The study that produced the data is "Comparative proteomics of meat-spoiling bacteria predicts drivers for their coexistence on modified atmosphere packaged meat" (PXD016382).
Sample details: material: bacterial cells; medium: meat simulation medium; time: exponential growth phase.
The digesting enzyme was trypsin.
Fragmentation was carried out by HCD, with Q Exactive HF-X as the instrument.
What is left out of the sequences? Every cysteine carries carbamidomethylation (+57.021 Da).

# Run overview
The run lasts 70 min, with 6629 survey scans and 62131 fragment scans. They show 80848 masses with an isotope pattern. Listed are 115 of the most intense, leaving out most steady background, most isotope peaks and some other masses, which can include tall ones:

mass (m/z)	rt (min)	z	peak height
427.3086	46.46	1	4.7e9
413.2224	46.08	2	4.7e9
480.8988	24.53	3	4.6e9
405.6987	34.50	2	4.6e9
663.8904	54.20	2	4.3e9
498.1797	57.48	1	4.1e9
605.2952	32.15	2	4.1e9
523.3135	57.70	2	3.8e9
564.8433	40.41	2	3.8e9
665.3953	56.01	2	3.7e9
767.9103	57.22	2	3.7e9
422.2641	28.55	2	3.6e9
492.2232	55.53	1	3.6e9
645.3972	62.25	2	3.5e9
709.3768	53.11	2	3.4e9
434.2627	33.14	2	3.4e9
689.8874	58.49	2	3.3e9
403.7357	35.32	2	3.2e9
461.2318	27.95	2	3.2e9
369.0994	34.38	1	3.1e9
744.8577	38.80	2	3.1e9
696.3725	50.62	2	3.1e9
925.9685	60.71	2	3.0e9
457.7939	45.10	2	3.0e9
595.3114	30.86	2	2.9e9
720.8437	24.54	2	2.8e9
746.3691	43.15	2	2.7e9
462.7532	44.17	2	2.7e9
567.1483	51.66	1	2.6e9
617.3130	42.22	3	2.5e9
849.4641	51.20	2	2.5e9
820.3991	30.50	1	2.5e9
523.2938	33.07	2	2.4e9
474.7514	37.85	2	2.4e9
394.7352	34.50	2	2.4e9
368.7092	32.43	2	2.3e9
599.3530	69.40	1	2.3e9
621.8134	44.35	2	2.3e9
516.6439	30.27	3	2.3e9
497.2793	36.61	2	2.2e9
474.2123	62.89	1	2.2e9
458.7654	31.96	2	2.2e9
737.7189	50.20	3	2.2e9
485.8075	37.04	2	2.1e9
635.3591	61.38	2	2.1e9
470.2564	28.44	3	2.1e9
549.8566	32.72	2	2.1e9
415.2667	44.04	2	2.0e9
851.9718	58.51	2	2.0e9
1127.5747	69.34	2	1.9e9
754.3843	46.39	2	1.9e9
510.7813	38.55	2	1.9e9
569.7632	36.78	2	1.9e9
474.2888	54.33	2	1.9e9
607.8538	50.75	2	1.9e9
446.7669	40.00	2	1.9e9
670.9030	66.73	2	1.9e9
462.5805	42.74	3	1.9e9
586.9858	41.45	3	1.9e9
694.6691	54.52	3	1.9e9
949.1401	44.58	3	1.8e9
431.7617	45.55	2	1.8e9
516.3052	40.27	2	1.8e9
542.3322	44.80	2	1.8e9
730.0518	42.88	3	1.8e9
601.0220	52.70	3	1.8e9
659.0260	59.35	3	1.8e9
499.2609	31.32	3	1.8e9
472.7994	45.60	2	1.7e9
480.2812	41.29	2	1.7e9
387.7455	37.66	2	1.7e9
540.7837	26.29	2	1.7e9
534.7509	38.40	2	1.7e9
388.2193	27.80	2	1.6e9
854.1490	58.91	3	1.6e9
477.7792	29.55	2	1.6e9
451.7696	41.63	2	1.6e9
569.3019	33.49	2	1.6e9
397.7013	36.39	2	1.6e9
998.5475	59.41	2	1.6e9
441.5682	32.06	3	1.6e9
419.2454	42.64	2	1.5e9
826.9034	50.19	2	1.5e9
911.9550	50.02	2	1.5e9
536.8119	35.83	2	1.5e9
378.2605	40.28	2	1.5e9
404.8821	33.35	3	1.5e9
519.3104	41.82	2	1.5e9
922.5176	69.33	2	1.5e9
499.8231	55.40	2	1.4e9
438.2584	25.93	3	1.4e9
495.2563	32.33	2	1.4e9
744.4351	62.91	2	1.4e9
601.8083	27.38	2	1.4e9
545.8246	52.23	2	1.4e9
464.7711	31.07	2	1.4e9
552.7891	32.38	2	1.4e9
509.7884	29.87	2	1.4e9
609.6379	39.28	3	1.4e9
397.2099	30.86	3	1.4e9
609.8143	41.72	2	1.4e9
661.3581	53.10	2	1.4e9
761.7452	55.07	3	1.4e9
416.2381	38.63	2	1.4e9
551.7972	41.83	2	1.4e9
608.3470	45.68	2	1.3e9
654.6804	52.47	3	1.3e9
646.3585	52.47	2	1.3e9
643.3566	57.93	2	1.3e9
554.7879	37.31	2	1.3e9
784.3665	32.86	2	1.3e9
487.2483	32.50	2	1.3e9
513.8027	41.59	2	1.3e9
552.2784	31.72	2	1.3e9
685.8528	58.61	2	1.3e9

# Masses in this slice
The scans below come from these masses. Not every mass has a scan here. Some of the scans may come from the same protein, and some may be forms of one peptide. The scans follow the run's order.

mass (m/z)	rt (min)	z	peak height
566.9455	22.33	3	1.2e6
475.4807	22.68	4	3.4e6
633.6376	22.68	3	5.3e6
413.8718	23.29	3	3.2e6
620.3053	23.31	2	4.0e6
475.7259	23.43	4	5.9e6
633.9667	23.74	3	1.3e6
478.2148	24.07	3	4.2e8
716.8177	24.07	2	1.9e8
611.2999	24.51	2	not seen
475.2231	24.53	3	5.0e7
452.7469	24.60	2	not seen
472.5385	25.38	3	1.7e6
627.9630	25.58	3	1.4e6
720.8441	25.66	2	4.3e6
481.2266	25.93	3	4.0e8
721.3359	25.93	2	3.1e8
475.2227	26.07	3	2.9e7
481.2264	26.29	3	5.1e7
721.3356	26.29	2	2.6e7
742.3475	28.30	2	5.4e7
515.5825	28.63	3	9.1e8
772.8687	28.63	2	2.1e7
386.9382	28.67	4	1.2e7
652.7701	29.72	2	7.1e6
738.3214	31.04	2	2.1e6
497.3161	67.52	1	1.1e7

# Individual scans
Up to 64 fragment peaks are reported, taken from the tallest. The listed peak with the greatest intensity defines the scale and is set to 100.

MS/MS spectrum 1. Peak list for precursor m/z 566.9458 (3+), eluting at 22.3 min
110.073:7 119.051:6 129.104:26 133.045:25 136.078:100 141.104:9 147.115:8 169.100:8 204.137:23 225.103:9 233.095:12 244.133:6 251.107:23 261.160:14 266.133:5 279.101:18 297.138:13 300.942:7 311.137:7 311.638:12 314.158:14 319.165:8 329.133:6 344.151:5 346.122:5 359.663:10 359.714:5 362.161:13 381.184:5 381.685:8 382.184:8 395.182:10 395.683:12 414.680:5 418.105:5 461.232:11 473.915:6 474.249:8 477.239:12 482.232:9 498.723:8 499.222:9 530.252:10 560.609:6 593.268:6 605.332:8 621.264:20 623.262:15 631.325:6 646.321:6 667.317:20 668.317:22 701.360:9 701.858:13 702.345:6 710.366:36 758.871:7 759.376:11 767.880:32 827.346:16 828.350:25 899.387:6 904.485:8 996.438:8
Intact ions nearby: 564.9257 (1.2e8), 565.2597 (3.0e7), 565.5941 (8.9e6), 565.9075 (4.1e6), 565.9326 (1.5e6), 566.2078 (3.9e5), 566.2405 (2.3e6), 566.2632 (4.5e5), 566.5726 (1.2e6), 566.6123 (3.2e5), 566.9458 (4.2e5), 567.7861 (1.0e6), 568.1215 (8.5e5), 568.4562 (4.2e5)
Shortlist: {"YDGTNDKGEIKSENK as its M+1 isotope": 0.70, "YDGTNDKGELKSENK as its M+1 isotope": 0.30}
Peaks accounted for, taking the likeliest candidate: immonium Y 136.078; y13++ 710.366; y14++ 767.880; y1-H2O 129.104; a2 251.107; b2 279.101; y2 261.160; y13-NH3++ 701.858; y4 477.239; y14-H2O++ iso1 759.376; y13-H2O++ 701.360; y8 904.485; y1 147.115; y13+++ iso1 474.249; y5 605.332; y14-H2O++ 758.871; precursor-H2O+++ 560.609; y11++ 631.325; y2-NH3 244.133; y13+++ 473.915; y6++ 359.714

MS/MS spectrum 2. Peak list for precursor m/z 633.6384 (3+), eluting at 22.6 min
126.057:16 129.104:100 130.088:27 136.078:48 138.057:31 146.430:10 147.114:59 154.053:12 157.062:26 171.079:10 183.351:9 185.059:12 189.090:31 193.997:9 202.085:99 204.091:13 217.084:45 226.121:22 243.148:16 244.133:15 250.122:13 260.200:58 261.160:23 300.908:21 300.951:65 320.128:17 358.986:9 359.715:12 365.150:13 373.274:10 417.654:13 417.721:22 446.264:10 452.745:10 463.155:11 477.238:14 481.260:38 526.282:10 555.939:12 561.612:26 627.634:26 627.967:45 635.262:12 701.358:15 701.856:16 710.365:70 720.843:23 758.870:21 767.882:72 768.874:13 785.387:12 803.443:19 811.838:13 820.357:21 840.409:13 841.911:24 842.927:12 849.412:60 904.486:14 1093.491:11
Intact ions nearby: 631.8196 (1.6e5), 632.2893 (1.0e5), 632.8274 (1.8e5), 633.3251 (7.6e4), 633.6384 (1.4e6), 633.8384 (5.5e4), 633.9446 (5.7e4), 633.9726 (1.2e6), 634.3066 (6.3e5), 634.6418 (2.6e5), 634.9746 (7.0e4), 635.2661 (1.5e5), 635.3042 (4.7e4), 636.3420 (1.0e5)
Shortlist: {"SNYDGTNDKGEIKSENK": 0.99}
Peaks accounted for: y1-H2O 129.104; b2 202.085; y14++ 767.882; y13++ 710.365; y15++ 849.412; y1 147.114; immonium Y 136.078; int SE 217.084; precursor-NH3+++ 627.967; int SE-CO 189.090; y1-NH3 130.088; precursor-H2O+++ 627.634; y2 261.160; y14-H2O++ 758.870; y13-NH3++ 701.856; y2-H2O 243.148; y2-NH3 244.133; y13-H2O++ 701.358; y8 904.486; y4 477.238; b3 365.150; y15-H2O++ 840.409; y6++ 359.715; b2-NH3 185.059; b4-NH3 463.155; y8++ 452.745

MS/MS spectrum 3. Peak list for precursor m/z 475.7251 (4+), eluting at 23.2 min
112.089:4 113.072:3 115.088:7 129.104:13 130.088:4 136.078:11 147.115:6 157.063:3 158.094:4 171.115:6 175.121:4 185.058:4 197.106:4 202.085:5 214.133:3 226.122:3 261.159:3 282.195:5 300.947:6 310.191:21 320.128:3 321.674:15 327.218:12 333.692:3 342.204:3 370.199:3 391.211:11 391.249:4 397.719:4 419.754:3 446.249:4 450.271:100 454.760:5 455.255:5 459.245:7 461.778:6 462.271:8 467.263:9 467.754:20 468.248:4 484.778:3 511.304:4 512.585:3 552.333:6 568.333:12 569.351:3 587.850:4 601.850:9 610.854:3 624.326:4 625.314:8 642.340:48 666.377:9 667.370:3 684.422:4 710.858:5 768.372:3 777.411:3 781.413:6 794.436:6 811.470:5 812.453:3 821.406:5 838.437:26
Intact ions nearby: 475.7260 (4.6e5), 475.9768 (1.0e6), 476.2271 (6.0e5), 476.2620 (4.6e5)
Shortlist: {"SNYDGTN(+0.98)DKGEIKSENK": 0.50, "SNYDGTNDKGEIKSEN(+0.98)K": 0.05, "something unlisted": 0.45}
Peaks accounted for, taking the likeliest candidate: y1-H2O 129.104; immonium Y 136.078; y1 147.115; y13++ 710.858; b2 202.085; y1-NH3 130.088; b2-NH3 185.058; y14++ 768.372; y14+++ 512.585; y2 261.159

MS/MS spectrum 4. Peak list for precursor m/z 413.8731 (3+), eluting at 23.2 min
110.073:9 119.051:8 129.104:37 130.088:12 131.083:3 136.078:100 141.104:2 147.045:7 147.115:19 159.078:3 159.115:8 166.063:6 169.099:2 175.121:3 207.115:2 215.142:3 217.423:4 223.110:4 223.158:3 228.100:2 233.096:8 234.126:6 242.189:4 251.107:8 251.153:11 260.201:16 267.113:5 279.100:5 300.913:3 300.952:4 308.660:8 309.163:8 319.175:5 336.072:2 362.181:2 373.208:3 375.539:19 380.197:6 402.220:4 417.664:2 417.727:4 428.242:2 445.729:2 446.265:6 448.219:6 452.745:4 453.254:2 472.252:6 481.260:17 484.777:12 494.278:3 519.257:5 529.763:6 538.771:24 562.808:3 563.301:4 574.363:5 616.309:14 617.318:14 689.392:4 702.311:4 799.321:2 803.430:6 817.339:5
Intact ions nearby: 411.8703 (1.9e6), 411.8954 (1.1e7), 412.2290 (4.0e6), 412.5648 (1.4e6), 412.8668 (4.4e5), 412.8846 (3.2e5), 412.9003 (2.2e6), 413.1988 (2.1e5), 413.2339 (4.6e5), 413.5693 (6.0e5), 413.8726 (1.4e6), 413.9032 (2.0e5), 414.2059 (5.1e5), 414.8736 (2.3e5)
Shortlist: {"YDGTNDKGEIK": 0.95}
Peaks accounted for: immonium Y 136.078; y1-H2O 129.104; y10++ 538.771; y1 147.115; y9++ 481.260; y2 260.201; y1-NH3 130.088; a2 251.107; y4 446.265; y9-H2O++ 472.252; y10-H2O++ 529.763; y7 803.430; b2 279.100; y5 574.363; y7++ 402.220; y2-H2O 242.189; y6 689.392; y8++ 452.745; int GT-CO 131.083; int GT 159.078; b8-NH3++ 417.664
Likely co-fragmented peptide: LHELKPAEGSR, charge 3, m/z 412.90; its peaks: y1 175.121; b2 251.153; y3 319.175; b3 380.197; y4 448.219; y5 519.257; y6 616.309

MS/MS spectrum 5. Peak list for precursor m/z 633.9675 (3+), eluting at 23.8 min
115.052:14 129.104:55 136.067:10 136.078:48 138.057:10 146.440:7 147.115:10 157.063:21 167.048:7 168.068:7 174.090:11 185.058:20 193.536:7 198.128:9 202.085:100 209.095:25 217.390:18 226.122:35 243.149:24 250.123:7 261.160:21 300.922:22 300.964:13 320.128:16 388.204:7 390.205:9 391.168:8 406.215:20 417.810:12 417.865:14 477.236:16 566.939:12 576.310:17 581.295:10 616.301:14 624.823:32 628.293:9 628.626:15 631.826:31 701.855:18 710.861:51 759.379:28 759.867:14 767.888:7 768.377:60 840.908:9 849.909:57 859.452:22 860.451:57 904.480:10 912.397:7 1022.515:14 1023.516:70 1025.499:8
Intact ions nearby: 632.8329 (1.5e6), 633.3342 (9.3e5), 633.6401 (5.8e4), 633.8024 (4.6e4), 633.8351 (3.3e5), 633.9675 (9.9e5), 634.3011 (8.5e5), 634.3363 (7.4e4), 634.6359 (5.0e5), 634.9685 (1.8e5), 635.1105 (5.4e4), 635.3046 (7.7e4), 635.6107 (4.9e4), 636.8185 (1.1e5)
Compared with scan 2, this peptide measures about 0.99 Da heavier. Recurring here: that scan's b2, y1, y2, y4 and y8. Moved by the same mass, divided by the ion's charge: scan 2's y13++ to 710.861, y14++ to 768.377, y15++ to 849.909.
Shortlist: {"SNYDGTN(+0.98)DKGEIKSENK": 0.95}
Peaks accounted for: b2 202.085; y14++ 768.377; y15++ 849.909; y1-H2O 129.104; y13++ 710.861; immonium Y 136.078; y11++ 631.826; y2-H2O 243.149; y2 261.160; b2-NH3 185.058; y13-H2O++ 701.855; y4 477.236; precursor-NH3+++ iso1 628.626; y14-NH3++ 759.867; y15+++ 566.939; a2 174.090; y1 147.115; y8 904.480; y3 390.205; precursor-NH3+++ 628.293; y15-H2O++ 840.908

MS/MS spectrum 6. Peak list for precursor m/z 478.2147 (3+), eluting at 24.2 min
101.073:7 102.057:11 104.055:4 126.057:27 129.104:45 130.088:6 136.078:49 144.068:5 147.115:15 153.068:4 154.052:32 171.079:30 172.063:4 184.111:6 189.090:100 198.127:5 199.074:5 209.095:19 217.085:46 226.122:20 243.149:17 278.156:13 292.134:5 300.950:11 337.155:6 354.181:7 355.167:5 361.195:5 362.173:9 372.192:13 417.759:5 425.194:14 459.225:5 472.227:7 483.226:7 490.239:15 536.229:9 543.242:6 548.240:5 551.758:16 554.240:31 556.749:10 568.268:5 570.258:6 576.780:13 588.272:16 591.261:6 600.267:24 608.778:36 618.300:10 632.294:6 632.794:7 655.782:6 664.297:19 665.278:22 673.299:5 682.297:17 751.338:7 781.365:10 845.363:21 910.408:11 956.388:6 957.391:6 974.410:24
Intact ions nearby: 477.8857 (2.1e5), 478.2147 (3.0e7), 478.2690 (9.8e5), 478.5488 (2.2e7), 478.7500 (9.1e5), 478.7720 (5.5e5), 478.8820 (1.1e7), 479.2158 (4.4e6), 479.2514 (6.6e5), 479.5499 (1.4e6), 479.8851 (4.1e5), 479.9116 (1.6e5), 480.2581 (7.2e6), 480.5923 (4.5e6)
Shortlist: {"SENKEYQEM(+15.99)MK": 0.90, "SENKEYQEMM(+15.99)K": 0.05}
Peaks accounted for, taking the likeliest candidate: a2 189.090; immonium Y 136.078; b2 217.085; y1-H2O 129.104; y9++ 608.778; y4 554.240; y9-NH3++ 600.267; y7 974.410; y5-NH3 665.278; y6 845.363; y10-H2O++ 664.297; int NK 243.149; y5 682.297; y8++ 551.758; b5 588.272; y1 147.115; y4-CH4SO 490.239; y3 425.194; int ENK 372.192; y2 278.156; y9-CH4SO++ 576.780; y7-CH4SO 910.408; immonium E 102.057; y5-CH4SO 618.300; y6-CH4SO 781.365; y4-H2O 536.229; int ENK-H2O 354.181; immonium Q 101.073; b6 751.338; y7-NH3 957.391; y1-NH3 130.088; b5-H2O 570.258; y7-H2O 956.388; y8-NH3++ 543.242; y10++ 673.299; b4 459.225; y3-CH4SO 361.195; b2-H2O 199.074; int YQ 292.134; immonium M 104.055

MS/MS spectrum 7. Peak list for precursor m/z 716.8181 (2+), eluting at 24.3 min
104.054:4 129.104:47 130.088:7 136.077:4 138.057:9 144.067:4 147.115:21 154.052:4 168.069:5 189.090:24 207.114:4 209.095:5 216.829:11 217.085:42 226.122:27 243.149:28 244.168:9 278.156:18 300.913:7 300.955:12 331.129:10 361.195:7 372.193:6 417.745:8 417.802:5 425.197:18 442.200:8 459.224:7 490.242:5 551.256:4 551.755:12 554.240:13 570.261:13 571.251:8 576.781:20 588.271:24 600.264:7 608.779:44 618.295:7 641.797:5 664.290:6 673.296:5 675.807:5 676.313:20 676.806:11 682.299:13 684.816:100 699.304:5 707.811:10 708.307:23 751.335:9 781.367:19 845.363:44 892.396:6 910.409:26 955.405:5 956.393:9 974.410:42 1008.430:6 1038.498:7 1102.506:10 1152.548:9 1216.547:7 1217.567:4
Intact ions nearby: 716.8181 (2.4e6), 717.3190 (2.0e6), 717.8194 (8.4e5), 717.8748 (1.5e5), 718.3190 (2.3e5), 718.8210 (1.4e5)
The same neutral mass as scan 6, in a different charge state and at about the same time. Recurring here: scan 6's y3, y4, y5, y6, y7, y8++, y9++ and y10++.
Shortlist: {"SENKEYQEM(+15.99)MK": 0.95}
Peaks accounted for: precursor-CH4SO++ 684.816; y1-H2O 129.104; y6 845.363; y9++ 608.779; y7 974.410; b2 217.085; int NK 243.149; y7-CH4SO 910.409; a2 189.090; b5 588.271; precursor-NH3++ 708.307; y1 147.115; y9-CH4SO++ 576.781; y6-CH4SO 781.367; y3 425.197; y2 278.156; y5 682.299; b5-H2O 570.261; y4 554.240; y8++ 551.755; y8 1102.506; b3 331.129; precursor-H2O++ 707.811; y7-H2O 956.393; b6 751.335; y9-CH4SO 1152.548; b4-NH3 442.200; y8-CH4SO 1038.498; y9 1216.547; b4 459.224; y9-NH3++ 600.264; y1-NH3 130.088; y3-CH4SO 361.195; b8 1008.430; y5-H2O 664.290; int ENK 372.193; y4-CH4SO 490.242; y10++ 673.296; immonium Y 136.077; immonium M 104.054

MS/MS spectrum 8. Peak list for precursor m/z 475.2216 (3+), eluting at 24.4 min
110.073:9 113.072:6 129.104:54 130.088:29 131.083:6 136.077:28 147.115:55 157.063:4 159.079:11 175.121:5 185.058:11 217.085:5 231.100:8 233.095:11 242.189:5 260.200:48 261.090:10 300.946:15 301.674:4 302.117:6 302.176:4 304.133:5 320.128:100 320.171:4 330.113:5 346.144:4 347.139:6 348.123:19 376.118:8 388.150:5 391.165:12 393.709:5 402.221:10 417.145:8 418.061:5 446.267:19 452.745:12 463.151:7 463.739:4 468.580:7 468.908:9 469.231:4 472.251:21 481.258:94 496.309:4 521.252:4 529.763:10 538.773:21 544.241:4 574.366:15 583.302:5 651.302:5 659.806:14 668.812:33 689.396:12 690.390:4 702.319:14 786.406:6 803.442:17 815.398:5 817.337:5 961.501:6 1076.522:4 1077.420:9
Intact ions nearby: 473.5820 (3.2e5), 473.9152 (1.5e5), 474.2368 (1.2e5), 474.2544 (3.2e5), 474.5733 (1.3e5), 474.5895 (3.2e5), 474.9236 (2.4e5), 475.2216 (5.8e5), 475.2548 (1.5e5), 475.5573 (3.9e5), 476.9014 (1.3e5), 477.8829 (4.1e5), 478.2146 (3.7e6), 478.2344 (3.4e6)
Compared with scan 4, this peptide measures about 184.05 Da heavier. Shared peaks include scan 4's y4, y5, y6, y7, y7++, y8++, y9++ and y10++. Shifted by that mass: that scan's b2 to 463.151 (b4 here).
Shortlist: {"SN(-17.03)YDGTNDKGEIK": 0.75, "something unlisted": 0.25}
Peaks accounted for: a3 320.128; y9++ 481.258; y1 147.115; y1-H2O 129.104; y2 260.200; y12++ 668.812; y1-NH3 130.088; immonium Y 136.077; y10++ 538.773; y9-H2O++ 472.251; y4 446.267; b3 348.123; y7 803.442; y5 574.366; y12-H2O++ 659.806; y8++ 452.745; y6 689.396; int N(-17.03)Y-CO 233.095; int GT 159.079; b2 185.058; int N(-17.03)Y 261.090; y7++ 402.221; y10-H2O++ 529.763; int N(-17.03)YD 376.118; b4 463.151; int GT-CO 131.083; y9 961.501; y7-NH3 786.406; y7-NH3++ 393.709; y2-H2O 242.189; b3-H2O 330.113; int DGTN 388.150; a2 157.063

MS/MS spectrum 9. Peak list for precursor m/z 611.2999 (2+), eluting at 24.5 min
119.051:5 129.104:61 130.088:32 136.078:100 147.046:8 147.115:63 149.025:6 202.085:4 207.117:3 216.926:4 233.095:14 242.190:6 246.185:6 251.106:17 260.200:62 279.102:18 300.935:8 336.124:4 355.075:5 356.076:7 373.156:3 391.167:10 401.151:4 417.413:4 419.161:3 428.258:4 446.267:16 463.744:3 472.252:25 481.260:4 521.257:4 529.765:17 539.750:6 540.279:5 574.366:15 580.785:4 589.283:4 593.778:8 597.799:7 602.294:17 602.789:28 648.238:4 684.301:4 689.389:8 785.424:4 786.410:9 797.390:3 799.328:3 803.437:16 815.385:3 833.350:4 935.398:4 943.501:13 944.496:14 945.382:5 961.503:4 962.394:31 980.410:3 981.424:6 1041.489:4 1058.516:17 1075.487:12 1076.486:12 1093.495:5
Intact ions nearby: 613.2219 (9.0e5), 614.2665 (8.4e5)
Compared with scan 4, the neutral mass is about 18.01 Da lighter. Recurring here: scan 4's b2, y1, y2, y4, y5, y6 and y7. Shifted by that mass, divided by the ion's charge: that scan's y9++ to 472.252, y10++ to 529.765.
Shortlist: {"YDGT(-18.01)NDKGEIK": 0.65, "YDGT(-18.01)NDKGELK": 0.25}
Peaks accounted for, taking the likeliest candidate: immonium Y 136.078; y1 147.115; y2 260.200; y1-H2O 129.104; y1-NH3 130.088; b9 962.394; precursor-NH3++ 602.789; y9++ 472.252; b2 279.102; a2 251.106; y10 1058.516; precursor-H2O++ 602.294; y10++ 529.765; y7 803.437; y4 446.267; y5 574.366; y9 iso1 944.496; y9 943.501; b10 iso1 1076.486; b10 1075.487; a4 391.167; y7-NH3 786.410; y6 689.389; y2-H2O 242.190; b9-NH3 945.382; b3 336.124; y10-NH3++ 521.257; y10-NH3 1041.489; y4-H2O 428.258; b6 648.238; b4-H2O 401.151; b8 833.350; y7-H2O 785.424; y9-NH3++ 463.744; b4 419.161

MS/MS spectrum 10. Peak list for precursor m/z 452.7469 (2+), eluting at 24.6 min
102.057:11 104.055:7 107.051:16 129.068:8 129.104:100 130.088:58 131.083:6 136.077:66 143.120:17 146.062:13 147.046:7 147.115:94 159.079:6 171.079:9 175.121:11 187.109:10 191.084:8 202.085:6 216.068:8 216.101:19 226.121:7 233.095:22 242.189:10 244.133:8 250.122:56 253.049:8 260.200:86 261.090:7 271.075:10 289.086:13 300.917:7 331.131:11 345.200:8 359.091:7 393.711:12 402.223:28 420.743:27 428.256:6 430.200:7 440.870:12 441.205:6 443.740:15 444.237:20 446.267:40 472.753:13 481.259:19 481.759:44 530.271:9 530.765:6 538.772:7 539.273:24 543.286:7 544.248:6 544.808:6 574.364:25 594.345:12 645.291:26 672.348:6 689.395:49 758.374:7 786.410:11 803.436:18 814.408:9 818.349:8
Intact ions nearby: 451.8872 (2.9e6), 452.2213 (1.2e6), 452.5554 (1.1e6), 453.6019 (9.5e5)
Against scan 4, the neutral mass is about 335.12 Da lighter. The peaks in common include scan 4's y1, y2, y4, y5, y6, y7 and y7++.
Shortlist: {"TNDKGEIK": 0.70, "TNDKGELK": 0.30}
Peaks accounted for, taking the likeliest candidate: y1-H2O 129.104; y1 147.115; y2 260.200; y1-NH3 130.088; y6 689.395; y4 446.267; y7++ 402.223; b6 645.291; y5 574.364; precursor-NH3++ 444.237; b2 216.101; y7 803.436; precursor-H2O++ 443.740; y7-NH3++ 393.711; immonium E 102.057; b3 331.131; y7-NH3 786.410; y2-H2O 242.189; int DK 244.133; y6++ 345.200; b7 758.374; int DKGE 430.200; y4-H2O 428.256

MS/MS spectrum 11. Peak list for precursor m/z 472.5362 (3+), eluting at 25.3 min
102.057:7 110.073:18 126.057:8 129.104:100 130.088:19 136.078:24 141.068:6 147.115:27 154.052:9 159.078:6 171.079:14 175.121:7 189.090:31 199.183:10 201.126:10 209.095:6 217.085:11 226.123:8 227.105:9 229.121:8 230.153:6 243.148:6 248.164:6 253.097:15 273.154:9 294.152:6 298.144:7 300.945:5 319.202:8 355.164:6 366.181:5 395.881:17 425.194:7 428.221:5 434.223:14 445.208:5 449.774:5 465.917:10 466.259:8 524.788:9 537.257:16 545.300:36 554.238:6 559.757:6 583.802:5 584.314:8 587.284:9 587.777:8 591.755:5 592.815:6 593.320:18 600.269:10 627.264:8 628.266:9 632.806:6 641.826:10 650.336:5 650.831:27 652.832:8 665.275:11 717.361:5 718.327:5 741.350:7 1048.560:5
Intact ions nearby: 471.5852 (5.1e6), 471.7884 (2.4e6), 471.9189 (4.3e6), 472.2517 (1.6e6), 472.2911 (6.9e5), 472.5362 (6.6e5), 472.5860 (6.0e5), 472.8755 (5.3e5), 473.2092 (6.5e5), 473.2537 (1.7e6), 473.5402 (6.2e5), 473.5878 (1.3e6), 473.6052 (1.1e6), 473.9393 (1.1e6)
Relative to scan 7, the neutral mass is about 17.03 Da lighter. The peaks in common include scan 7's b2, y1, y3 and y4. Moved by the same mass, divided by the ion's charge: scan 7's y9++ to 600.269.
Shortlist: {"SEN(-17.03)KEYQEMM(+15.99)K": 0.50, "SENKEYQ(-17.03)EMM(+15.99)K": 0.20, "something unlisted": 0.30}
Peaks accounted for, taking the likeliest candidate: y1-H2O 129.104; a2 189.090; y1 147.115; immonium Y 136.078; y1-NH3 130.088; b2 217.085; y5-NH3 665.275; y9++ 600.269; y3 425.194; immonium E 102.057; y2-CH4SO 230.153; int EN(-17.03)K 355.164; y2 294.152; y4 554.238; y9-NH3++ 591.755

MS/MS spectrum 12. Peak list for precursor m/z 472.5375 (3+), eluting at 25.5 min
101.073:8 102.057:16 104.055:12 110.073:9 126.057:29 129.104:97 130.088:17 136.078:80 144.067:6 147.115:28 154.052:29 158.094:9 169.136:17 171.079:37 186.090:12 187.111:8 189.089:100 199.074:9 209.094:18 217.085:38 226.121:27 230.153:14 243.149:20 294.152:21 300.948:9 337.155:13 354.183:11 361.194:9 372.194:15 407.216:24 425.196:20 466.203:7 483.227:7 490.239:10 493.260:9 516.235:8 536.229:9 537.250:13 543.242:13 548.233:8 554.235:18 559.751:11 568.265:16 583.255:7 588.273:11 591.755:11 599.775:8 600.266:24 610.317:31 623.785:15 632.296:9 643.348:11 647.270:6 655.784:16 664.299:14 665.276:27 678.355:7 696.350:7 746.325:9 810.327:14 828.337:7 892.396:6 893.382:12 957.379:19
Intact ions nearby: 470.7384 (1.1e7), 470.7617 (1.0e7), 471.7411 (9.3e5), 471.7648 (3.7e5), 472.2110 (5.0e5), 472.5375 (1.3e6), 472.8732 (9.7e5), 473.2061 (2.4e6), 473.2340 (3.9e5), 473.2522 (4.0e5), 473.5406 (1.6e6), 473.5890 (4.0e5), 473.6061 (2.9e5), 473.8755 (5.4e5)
Compared with scan 7, this peptide measures about 17.03 Da lighter. The peaks in common include scan 7's b2, b5, y1, y3 and y4. Shifted by that mass, divided by the ion's charge: scan 7's y5 to 665.276, y6 to 828.337, y7 to 957.379, y8++ to 543.242, y9++ to 600.266.
Shortlist: {"SENKEYQ(-17.03)EMM(+15.99)K": 0.70, "something unlisted": 0.30}
Peaks accounted for: a2 189.089; y1-H2O 129.104; immonium Y 136.078; b2 217.085; y1 147.115; y5 665.276; y9++ 600.266; y2 294.152; y3 425.196; int NK 243.149; y7 957.379; y4 554.235; y1-NH3 130.088; y9-CH4SO++ 568.265; immonium E 102.057; y10-H2O++ 655.784; int ENK 372.194; y2-CH4SO 230.153; y6-H2O 810.327; y8++ 543.242; immonium M 104.055; y7-CH4SO 893.382; y9-NH3++ 591.755; b5 588.273; int ENK-H2O 354.183; y4-CH4SO 490.239; y4-H2O 536.229; b2-H2O 199.074; y3-CH4SO 361.194; y6 828.337; y5-H2O 647.270

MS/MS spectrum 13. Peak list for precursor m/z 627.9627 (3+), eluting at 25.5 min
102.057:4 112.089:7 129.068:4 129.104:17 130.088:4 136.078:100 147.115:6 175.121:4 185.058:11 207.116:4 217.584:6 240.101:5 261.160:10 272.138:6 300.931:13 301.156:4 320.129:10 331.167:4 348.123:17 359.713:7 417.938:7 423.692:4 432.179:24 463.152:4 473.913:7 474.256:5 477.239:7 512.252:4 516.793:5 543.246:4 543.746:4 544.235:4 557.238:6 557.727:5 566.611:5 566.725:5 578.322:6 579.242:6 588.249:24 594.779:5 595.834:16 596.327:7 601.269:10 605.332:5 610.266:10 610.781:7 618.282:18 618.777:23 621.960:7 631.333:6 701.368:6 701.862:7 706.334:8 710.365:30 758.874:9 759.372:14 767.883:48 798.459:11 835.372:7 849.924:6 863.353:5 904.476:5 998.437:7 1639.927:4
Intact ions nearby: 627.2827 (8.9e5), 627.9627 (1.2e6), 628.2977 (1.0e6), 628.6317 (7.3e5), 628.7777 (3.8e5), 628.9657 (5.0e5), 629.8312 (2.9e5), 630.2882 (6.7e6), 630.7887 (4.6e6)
Compared with scan 2, this peptide measures about 17.03 Da lighter. The peaks in common include scan 2's y1, y2, y4, y6++, y8, y13++ and y14++. Moved by the same mass: that scan's b2 to 185.058, b3 to 348.123.
Shortlist: {"SN(-17.03)YDGTNDKGEIKSENK": 0.70, "something unlisted": 0.30}
Peaks accounted for: immonium Y 136.078; y14++ 767.883; y13++ 710.365; b3 348.123; y1-H2O 129.104; y14-NH3++ 759.372; b2 185.058; a3 320.129; y2 261.160; y14-H2O++ 758.874; y4 477.239; y6++ 359.713; y13-NH3++ 701.862; precursor-H2O+++ 621.960; y13-H2O++ 701.368; y11++ 631.333; y1 147.115; y5 605.332; y15+++ 566.611; y9++ 516.793; y8 904.476; b4 463.152; immonium E 102.057; y1-NH3 130.088; int DKG 301.156

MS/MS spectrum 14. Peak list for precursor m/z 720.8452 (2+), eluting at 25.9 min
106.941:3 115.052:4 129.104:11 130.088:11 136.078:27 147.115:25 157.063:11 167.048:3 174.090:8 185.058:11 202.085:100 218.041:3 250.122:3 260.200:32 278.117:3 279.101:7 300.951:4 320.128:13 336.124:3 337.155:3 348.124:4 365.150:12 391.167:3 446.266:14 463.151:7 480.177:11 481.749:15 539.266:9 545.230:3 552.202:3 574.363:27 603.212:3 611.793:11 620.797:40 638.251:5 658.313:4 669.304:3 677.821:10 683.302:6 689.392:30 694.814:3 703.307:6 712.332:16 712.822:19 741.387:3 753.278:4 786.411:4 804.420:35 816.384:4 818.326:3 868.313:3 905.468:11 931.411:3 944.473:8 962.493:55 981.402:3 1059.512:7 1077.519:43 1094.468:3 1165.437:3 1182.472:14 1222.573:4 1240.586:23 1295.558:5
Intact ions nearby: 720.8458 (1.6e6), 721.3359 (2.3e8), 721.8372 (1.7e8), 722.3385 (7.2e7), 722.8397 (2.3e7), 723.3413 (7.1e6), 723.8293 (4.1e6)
Against scan 4, the neutral mass is about 201.08 Da heavier. The peaks in common include scan 4's y1, y2, y4, y5 and y6. Moved by the same mass: scan 4's b2 to 480.177 (b4 here).
Shortlist: {"SNYDGTNDKGEIK": 0.99}
Peaks accounted for: b2 202.085; y2 260.200; y6 689.392; y5 574.363; immonium Y 136.078; y1 147.115; precursor-NH3++ 712.332; y4 446.266; b3 365.150; y1-NH3 130.088; b2-NH3 185.058; y11-NH3++ 611.793; y1-H2O 129.104; b4 480.177; y9-NH3 944.473; a2 174.090; y10-NH3 1059.512; b4-NH3 463.151; int YD 279.101; b6 638.251; y11-NH3 1222.573; b3-NH3 348.124; y7-NH3 786.411; int NY-CO 250.122; int YDG 336.124; a3 337.155; int NY 278.117

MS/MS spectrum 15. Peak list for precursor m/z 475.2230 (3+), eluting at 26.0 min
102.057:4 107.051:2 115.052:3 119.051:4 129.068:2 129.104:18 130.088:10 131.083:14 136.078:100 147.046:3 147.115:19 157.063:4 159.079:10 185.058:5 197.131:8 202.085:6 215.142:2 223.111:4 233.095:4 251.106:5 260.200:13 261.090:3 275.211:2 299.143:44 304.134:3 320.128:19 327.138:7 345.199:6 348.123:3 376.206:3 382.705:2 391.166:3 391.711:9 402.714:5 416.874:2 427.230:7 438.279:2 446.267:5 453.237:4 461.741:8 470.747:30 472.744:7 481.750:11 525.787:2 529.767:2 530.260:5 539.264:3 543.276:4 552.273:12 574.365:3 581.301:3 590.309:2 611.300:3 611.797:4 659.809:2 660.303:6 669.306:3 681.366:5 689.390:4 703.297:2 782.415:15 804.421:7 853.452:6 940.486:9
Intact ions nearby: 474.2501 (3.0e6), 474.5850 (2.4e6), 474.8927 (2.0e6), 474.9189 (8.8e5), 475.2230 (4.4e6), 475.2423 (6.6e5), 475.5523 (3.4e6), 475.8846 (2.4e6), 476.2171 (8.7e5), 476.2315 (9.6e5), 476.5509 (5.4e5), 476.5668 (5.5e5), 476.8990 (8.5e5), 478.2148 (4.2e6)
Against scan 14, the neutral mass is about 17.03 Da lighter. Shared peaks include scan 14's b2, y1, y2, y4, y5 and y6.
Shortlist: {"SNYDGTN(-17.03)DKGEIK": 0.70, "something unlisted": 0.30}
Peaks accounted for: immonium Y 136.078; y1 147.115; y1-H2O 129.104; y2 260.200; y1-NH3 130.088; y9++ 472.744; b2 202.085; y6++ 345.199; y12-NH3++ 660.303; y10++ 530.260; y4 446.267; b2-NH3 185.058; y11++ 611.797; immonium E 102.057; y6 689.390; y5 574.365; b3-NH3 348.123; y12-H2O++ 659.809

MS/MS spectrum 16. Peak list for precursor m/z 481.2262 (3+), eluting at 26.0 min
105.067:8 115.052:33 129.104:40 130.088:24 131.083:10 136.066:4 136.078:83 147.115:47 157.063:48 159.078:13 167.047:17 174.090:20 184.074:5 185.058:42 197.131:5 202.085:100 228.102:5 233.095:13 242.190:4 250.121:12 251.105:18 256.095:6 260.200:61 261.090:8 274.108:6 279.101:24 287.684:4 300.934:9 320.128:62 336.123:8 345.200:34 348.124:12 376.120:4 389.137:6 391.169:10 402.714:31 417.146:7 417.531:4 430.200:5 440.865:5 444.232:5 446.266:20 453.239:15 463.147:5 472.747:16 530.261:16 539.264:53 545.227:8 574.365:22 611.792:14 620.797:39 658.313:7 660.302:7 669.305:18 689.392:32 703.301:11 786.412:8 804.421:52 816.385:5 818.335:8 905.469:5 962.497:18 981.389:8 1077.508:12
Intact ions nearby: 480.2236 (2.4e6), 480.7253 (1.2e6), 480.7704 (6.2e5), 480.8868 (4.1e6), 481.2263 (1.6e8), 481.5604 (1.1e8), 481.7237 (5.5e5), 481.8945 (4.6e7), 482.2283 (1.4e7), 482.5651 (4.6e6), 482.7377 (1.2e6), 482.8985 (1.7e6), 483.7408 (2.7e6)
Compared with scan 14, the neutral mass is about 0.98 Da heavier. Recurring here: scan 14's b2, y1, y2, y4, y5 and y6.
Shortlist: {"SNYDGTN(+0.98)DKGEIK": 0.99}
Peaks accounted for: b2 202.085; immonium Y 136.078; y2 260.200; y10++ 539.264; y7 804.421; y1 147.115; b2-NH3 185.058; y1-H2O 129.104; y11++ 620.797; y6++ 345.200; y6 689.392; y7++ 402.714; int YD 279.101; y1-NH3 130.088; y5 574.365; a2 174.090; y4 446.266; y12-NH3++ 669.305; y9 962.497; int YD-CO 251.105; y9-H2O++ 472.747; y10-H2O++ 530.261; y8++ 453.239; y11-H2O++ 611.792; int GT 159.078; b3-NH3 348.124; int GT-CO 131.083; int YDG 336.123; y7-H2O 786.412; int DGT 274.108; int DGT-H2O 256.095; int DGTN(+0.98) 389.137; y8 905.469; b2-H2O 184.074; b4-NH3 463.147; int DKGE 430.200; y8-H2O++ 444.232; y2-H2O 242.190; y5++ 287.684

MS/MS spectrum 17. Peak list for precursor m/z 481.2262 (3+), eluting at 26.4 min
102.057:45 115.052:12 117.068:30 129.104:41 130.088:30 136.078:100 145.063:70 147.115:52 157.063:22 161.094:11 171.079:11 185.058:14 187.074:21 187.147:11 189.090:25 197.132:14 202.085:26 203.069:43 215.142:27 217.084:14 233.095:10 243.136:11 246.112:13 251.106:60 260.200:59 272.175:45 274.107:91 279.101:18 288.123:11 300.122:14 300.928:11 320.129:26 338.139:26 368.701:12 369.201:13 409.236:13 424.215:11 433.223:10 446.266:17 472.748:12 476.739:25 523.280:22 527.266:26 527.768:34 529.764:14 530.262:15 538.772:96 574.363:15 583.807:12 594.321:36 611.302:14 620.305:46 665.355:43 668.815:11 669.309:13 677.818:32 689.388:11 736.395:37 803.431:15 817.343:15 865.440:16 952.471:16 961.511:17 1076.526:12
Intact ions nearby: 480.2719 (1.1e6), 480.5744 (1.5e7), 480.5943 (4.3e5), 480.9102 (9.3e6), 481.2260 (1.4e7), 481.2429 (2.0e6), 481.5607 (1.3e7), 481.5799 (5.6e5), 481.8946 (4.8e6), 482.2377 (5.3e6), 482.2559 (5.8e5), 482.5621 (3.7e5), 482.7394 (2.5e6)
Same precursor as scan 16 and at about the same time. A modification may sit on another residue here, which would move the fragments between the two sites. Recurring here: that scan's y1, y2, y4, y5 and y6.
Shortlist: {"SN(+0.98)YDGTNDKGEIK": 0.98}
Peaks accounted for: immonium Y 136.078; y10++ 538.772; int DGT 274.107; y2 260.200; y1 147.115; y11++ 620.305; immonium E 102.057; b2 203.069; y1-H2O 129.104; y12++ 677.818; y1-NH3 130.088; a3 338.139; y4 446.266; y9 961.511; y7 803.431; y10-NH3++ 530.262; y5 574.363; b2-H2O 185.058; y11-H2O++ 611.302; y10-H2O++ 529.764; y12-NH3++ 669.309; y9-NH3++ 472.748; y10 1076.526; y6 689.388; y12-H2O++ 668.815

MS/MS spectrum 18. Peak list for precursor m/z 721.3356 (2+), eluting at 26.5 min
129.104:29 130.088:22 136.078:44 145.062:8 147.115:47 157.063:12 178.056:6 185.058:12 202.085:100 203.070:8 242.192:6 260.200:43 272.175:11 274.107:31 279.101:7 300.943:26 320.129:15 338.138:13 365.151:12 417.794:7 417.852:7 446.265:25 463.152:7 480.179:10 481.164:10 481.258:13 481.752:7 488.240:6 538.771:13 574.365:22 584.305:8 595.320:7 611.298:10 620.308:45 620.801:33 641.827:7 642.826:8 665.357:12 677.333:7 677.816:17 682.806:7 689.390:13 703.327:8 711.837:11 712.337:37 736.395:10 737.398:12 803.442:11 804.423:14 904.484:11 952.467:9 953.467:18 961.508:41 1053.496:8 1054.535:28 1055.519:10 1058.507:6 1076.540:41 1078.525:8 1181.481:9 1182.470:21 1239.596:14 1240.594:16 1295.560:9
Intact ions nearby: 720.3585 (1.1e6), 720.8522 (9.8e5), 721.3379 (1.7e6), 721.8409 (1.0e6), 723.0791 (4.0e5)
The same neutral mass as scan 16, in a different charge state and at about the same time. A modification may sit on another residue here, which would move the fragments between the two sites. The peaks in common include scan 16's y1, y2, y4, y5 and y6.
Shortlist: {"SN(+0.98)YDGTNDKGEIK": 0.85, "something unlisted": 0.15}
Peaks accounted for: y1 147.115; y11++ 620.308; immonium Y 136.078; y2 260.200; y9 961.508; y10 1076.540; precursor-H2O++ 712.337; int DGT 274.107; y1-H2O 129.104; y4 446.265; y1-NH3 130.088; y5 574.365; b11 1182.470; y12++ 677.816; y11 iso1 1240.594; y11 1239.596; y10++ 538.771; y9++ 481.258; y6 689.390; a3 338.138; b2-H2O 185.058; y7 803.442; y8 904.484; b4 481.164; y11-H2O++ 611.298; b12 1295.560; b2 203.070; b4-H2O 463.152; int N(+0.98)Y 279.101; y2-H2O 242.192

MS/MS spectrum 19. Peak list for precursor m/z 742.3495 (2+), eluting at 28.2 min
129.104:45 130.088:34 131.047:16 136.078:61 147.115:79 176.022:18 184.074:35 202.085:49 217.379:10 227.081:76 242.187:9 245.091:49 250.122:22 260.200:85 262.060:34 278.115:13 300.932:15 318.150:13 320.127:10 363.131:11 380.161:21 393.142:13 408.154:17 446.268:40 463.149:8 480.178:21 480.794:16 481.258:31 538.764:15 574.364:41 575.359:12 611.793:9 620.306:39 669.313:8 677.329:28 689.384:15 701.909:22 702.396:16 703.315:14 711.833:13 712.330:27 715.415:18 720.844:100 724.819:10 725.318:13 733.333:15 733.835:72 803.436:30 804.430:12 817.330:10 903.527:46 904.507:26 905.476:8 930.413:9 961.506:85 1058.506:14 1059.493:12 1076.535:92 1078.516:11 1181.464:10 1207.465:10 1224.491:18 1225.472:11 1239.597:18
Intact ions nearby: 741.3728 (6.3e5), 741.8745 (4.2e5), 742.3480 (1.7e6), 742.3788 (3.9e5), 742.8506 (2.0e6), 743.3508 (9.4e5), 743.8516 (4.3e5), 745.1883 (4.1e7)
Against scan 14, the neutral mass is about 43.01 Da heavier. The peaks in common include that scan's y1, y2, y4, y5 and y6. Shifted by that mass: that scan's b2 to 245.091, b3 to 408.154.
Shortlist: {"(+43.01)-SNYDGTNDKGEIK": 0.90}
Peaks accounted for: y10 1076.535; y2 260.200; y9 961.506; y1 147.115; b2-H2O 227.081; precursor-NH3++ 733.835; immonium Y 136.078; b2 245.091; y1-H2O 129.104; y5 574.364; y4 446.268; y11++ 620.306; y1-NH3 130.088; y9++ 481.258; y7 803.436; y12++ 677.329; int NY-CO 250.122; a3 380.161; y11 1239.597; b11 1224.491; b3 408.154; b1 131.047; precursor-H2O++ 733.333; y10++ 538.764; y6 689.384; int NY 278.115; b11-NH3 1207.465; y11-NH3++ 611.793; y2-H2O 242.187

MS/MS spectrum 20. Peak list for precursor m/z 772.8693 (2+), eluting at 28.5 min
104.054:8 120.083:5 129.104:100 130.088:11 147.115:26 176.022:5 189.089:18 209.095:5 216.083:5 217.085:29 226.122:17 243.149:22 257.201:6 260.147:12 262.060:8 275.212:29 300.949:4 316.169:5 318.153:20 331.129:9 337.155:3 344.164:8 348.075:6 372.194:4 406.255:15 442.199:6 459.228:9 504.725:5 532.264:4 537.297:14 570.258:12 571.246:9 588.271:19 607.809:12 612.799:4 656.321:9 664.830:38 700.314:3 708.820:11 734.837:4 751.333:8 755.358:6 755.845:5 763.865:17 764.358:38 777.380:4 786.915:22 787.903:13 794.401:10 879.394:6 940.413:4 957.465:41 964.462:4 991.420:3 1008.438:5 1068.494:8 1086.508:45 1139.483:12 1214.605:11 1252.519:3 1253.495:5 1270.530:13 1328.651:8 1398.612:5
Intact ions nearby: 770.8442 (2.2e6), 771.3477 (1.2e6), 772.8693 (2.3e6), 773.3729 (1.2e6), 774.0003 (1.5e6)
Against scan 6, this peptide measures about 112.10 Da heavier. The peaks in common include scan 6's b2, b4, b5, b6 and y1. Moved by the same mass, divided by the ion's charge: that scan's y3 to 537.297 (y4 here), y5 to 794.401 (y6 here), y6 to 957.465 (y7 here), y7 to 1086.508 (y8 here), y8++ to 607.809 (y9++ here).
Shortlist: {"SENKEYQEMMKK": 0.99}
Peaks accounted for: y1-H2O 129.104; y8 1086.508; y7 957.465; precursor-NH3++ 764.358; y10++ 664.830; b2 217.085; y2 275.212; y1 147.115; int NK 243.149; b5 588.271; a2 189.089; precursor-H2O++ 763.865; y3 406.255; y4 537.297; b10 1270.530; y9++ 607.809; int MK 260.147; b5-H2O 570.258; b9 1139.483; y1-NH3 130.088; y9 1214.605; y6 794.401; b3 331.129; y10-NH3++ 656.321; b5-NH3 571.246; b4 459.228; immonium M 104.054; y10 1328.651; b6 751.333; y8-H2O 1068.494; y2-H2O 257.201; b7 879.394; b4-NH3 442.199; b8 1008.438; b11 1398.612; b8++ 504.725; b10-NH3 1253.495; int ENK 372.194; y6-NH3 777.380; b10-H2O 1252.519; b8-NH3 991.420

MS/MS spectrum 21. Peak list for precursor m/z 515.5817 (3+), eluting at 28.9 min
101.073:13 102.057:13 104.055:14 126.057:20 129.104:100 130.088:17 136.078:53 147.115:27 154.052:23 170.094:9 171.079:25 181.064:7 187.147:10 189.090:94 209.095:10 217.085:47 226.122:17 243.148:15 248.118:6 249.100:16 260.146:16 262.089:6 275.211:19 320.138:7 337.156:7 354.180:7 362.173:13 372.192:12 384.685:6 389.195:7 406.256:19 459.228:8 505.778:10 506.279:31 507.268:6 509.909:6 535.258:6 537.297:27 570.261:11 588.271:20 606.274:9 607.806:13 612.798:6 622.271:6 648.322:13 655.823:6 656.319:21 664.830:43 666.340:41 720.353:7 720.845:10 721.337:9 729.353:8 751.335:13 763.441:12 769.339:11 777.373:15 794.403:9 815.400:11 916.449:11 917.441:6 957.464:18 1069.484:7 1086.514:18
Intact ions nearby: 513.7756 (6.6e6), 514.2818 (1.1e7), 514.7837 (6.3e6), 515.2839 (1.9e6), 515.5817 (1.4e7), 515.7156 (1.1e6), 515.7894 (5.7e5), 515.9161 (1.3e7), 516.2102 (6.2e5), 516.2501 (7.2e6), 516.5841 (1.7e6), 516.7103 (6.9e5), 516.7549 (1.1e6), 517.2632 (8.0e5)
The same neutral mass as scan 20, at another charge and at about the same time. The peaks in common include scan 20's y2, y3, y4, y6, y7, y8, y9++ and y10++.
Shortlist: {"SENKEYQEMMKK": 0.99}
Peaks accounted for: y1-H2O 129.104; a2 189.090; immonium Y 136.078; b2 217.085; y10++ 664.830; y5 666.340; y1 147.115; y4 537.297; y10-NH3++ 656.319; b5 588.271; y3 406.256; y2 275.211; y7 957.464; y8 1086.514; y1-NH3 130.088; int MK 260.146; int NK 243.148; y6-NH3 777.373; immonium M 104.055; immonium E 102.057; b6 751.335; immonium Q 101.073; y5-H2O 648.322; y9++ 607.806; int ENK 372.192; b5-H2O 570.261; y11-NH3++ 720.845; y6 794.403; y11++ 729.353; b4 459.228; y6-NH3++ 389.195; y11-H2O++ 720.353; int ENK-H2O 354.180; y8-NH3 1069.484; precursor-NH3+++ 509.909; y10-H2O++ 655.823; int NKEY 535.258

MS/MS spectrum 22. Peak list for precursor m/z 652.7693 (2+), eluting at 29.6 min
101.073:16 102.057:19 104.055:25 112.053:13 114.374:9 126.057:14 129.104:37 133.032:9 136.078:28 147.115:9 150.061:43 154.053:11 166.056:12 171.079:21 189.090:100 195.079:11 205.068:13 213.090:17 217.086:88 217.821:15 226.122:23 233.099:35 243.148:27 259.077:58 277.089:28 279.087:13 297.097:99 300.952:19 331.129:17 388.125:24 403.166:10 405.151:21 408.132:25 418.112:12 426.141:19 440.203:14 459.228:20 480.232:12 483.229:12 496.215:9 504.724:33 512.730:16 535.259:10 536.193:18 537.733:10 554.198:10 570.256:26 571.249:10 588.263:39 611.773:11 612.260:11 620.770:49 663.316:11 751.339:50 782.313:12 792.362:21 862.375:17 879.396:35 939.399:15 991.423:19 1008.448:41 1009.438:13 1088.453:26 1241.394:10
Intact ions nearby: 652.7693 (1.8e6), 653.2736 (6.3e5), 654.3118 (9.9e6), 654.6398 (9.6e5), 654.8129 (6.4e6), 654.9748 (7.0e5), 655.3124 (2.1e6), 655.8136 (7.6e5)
Against scan 7, the neutral mass is about 128.10 Da lighter. Recurring here: scan 7's b2, b3, b4, b5, b6 and b8. Shifted by that mass: scan 7's y2 to 150.061 (y1 here), y3 to 297.097 (y2 here), y4 to 426.141 (y3 here), y5 to 554.198 (y4 here), y9 to 1088.453 (y8 here).
Shortlist: {"SENKEYQEM(+15.99)M": 0.90, "SENKEYQEMM(+15.99)": 0.10}
Peaks accounted for, taking the likeliest candidate: a2 189.090; y2 297.097; b2 217.086; int EM(+15.99)-H2O 259.077; b6 751.339; precursor-CH4SO++ 620.770; y1 150.061; b8 1008.448; b5 588.263; b7 879.396; y2-CH4SO 233.099; b8++ 504.724; int EM(+15.99) 277.089; immonium Y 136.078; int NK 243.148; b5-H2O 570.256; y8 1088.453; immonium M 104.055; y3-H2O 408.132; int QEM(+15.99) 405.151; b4 459.228; immonium E 102.057; y3 426.141; b8-NH3 991.423; y4-H2O 536.193; b7-NH3 862.375; b3 331.129; immonium Q 101.073; b7++ 440.203; y2-H2O 279.087; y6-CH4SO 782.313; b5-NH3 571.249; int NKEY 535.259; y4 554.198; b8-NH3++ 496.215

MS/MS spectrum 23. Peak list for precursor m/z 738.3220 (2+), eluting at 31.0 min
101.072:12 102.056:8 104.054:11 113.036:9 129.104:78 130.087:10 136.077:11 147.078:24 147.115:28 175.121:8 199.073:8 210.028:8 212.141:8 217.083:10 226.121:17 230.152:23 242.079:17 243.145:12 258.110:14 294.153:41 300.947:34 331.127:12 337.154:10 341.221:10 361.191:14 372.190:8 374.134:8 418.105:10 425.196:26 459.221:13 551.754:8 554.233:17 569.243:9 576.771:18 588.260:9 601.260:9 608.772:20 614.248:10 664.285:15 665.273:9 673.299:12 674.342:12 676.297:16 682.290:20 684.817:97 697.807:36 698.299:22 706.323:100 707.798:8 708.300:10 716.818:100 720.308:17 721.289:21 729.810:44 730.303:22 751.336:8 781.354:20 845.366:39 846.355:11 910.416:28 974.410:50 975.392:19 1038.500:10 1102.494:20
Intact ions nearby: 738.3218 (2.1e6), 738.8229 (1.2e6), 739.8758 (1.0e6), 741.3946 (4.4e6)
Compared with scan 6, the neutral mass is about 43.01 Da heavier. The peaks in common include scan 6's y3, y4, y5, y6, y7, y8++, y9++ and y10++.
Shortlist: {"(+43.01)-SENKEYQEMM(+15.99)K": 0.85, "something unlisted": 0.15}
Peaks accounted for: precursor-CH4SO++ 706.323; y1-H2O 129.104; y7 974.410; precursor-NH3++ 729.810; y2 294.153; y6 845.366; y1 147.115; y3 425.196; y2-CH4SO 230.152; y9++ 608.772; y5 682.290; y8 1102.494; y4 554.233; b2-H2O 242.079; y5-H2O 664.285; y3-CH4SO 361.191; immonium Q 101.072; y10++ 673.299; immonium Y 136.077; immonium M 104.054; b5-NH3 614.248; y8-CH4SO 1038.500; y1-NH3 130.087; y5-NH3 665.273; b3 374.134; y8++ 551.754; immonium E 102.056; int ENK 372.190

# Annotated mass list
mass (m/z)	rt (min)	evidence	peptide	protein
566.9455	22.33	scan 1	YDGTNDKGEIKSENK as its M+1 isotope (I or L uncertain)	pplA
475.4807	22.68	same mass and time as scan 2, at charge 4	SNYDGTNDKGEIKSENK	pplA
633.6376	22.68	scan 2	SNYDGTNDKGEIKSENK	pplA
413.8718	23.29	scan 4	YDGTNDKGEIK	pplA
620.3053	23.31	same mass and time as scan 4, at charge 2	YDGTNDKGEIK	pplA
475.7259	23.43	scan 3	SNYDGTN(+0.98)DKGEIKSENK (only a guess)	pplA, if the peptide is right
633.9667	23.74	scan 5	SNYDGTN(+0.98)DKGEIKSENK	pplA
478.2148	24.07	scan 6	SENKEYQEM(+15.99)MK (site uncertain)	pplA
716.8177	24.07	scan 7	SENKEYQEM(+15.99)MK	pplA
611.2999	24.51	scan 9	YDGT(-18.01)NDKGEIK (I or L uncertain)	pplA
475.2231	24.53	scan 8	SN(-17.03)YDGTNDKGEIK (uncertain)	pplA, if the peptide is right
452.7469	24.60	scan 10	TNDKGEIK (I or L uncertain)	pplA
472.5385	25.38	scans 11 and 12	SENKEYQ(-17.03)EMM(+15.99)K (uncertain)	pplA, if the peptide is right
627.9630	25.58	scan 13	SN(-17.03)YDGTNDKGEIKSENK (uncertain)	pplA, if the peptide is right
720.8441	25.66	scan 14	SNYDGTNDKGEIK	pplA
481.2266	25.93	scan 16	SNYDGTN(+0.98)DKGEIK	pplA
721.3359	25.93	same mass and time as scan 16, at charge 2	SNYDGTN(+0.98)DKGEIK	pplA
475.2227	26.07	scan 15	SNYDGTN(-17.03)DKGEIK (uncertain)	pplA, if the peptide is right
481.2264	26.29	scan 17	SN(+0.98)YDGTNDKGEIK	pplA
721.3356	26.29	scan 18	SN(+0.98)YDGTNDKGEIK	pplA
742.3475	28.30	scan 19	(+43.01)-SNYDGTNDKGEIK	pplA
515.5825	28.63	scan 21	SENKEYQEMMKK	pplA
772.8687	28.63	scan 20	SENKEYQEMMKK	pplA
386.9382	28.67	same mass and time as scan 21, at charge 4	SENKEYQEMMKK	pplA
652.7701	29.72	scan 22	SENKEYQEM(+15.99)M (site uncertain)	pplA
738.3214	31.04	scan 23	(+43.01)-SENKEYQEMM(+15.99)K	pplA
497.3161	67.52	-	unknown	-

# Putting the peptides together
- Scans 1, 2, 4, 5, 6, 7, 9, 10, 14, 16, 17, 18, 19, 20, 21, 22 and 23: 8 peptides of Extracellular electron transfer flavoprotein PplA (pplA, A0AAW9K6Z1). These scans cover residues 219-243 of its 312 residues. Scans 3, 8, 11, 12, 13 and 15 may belong here too.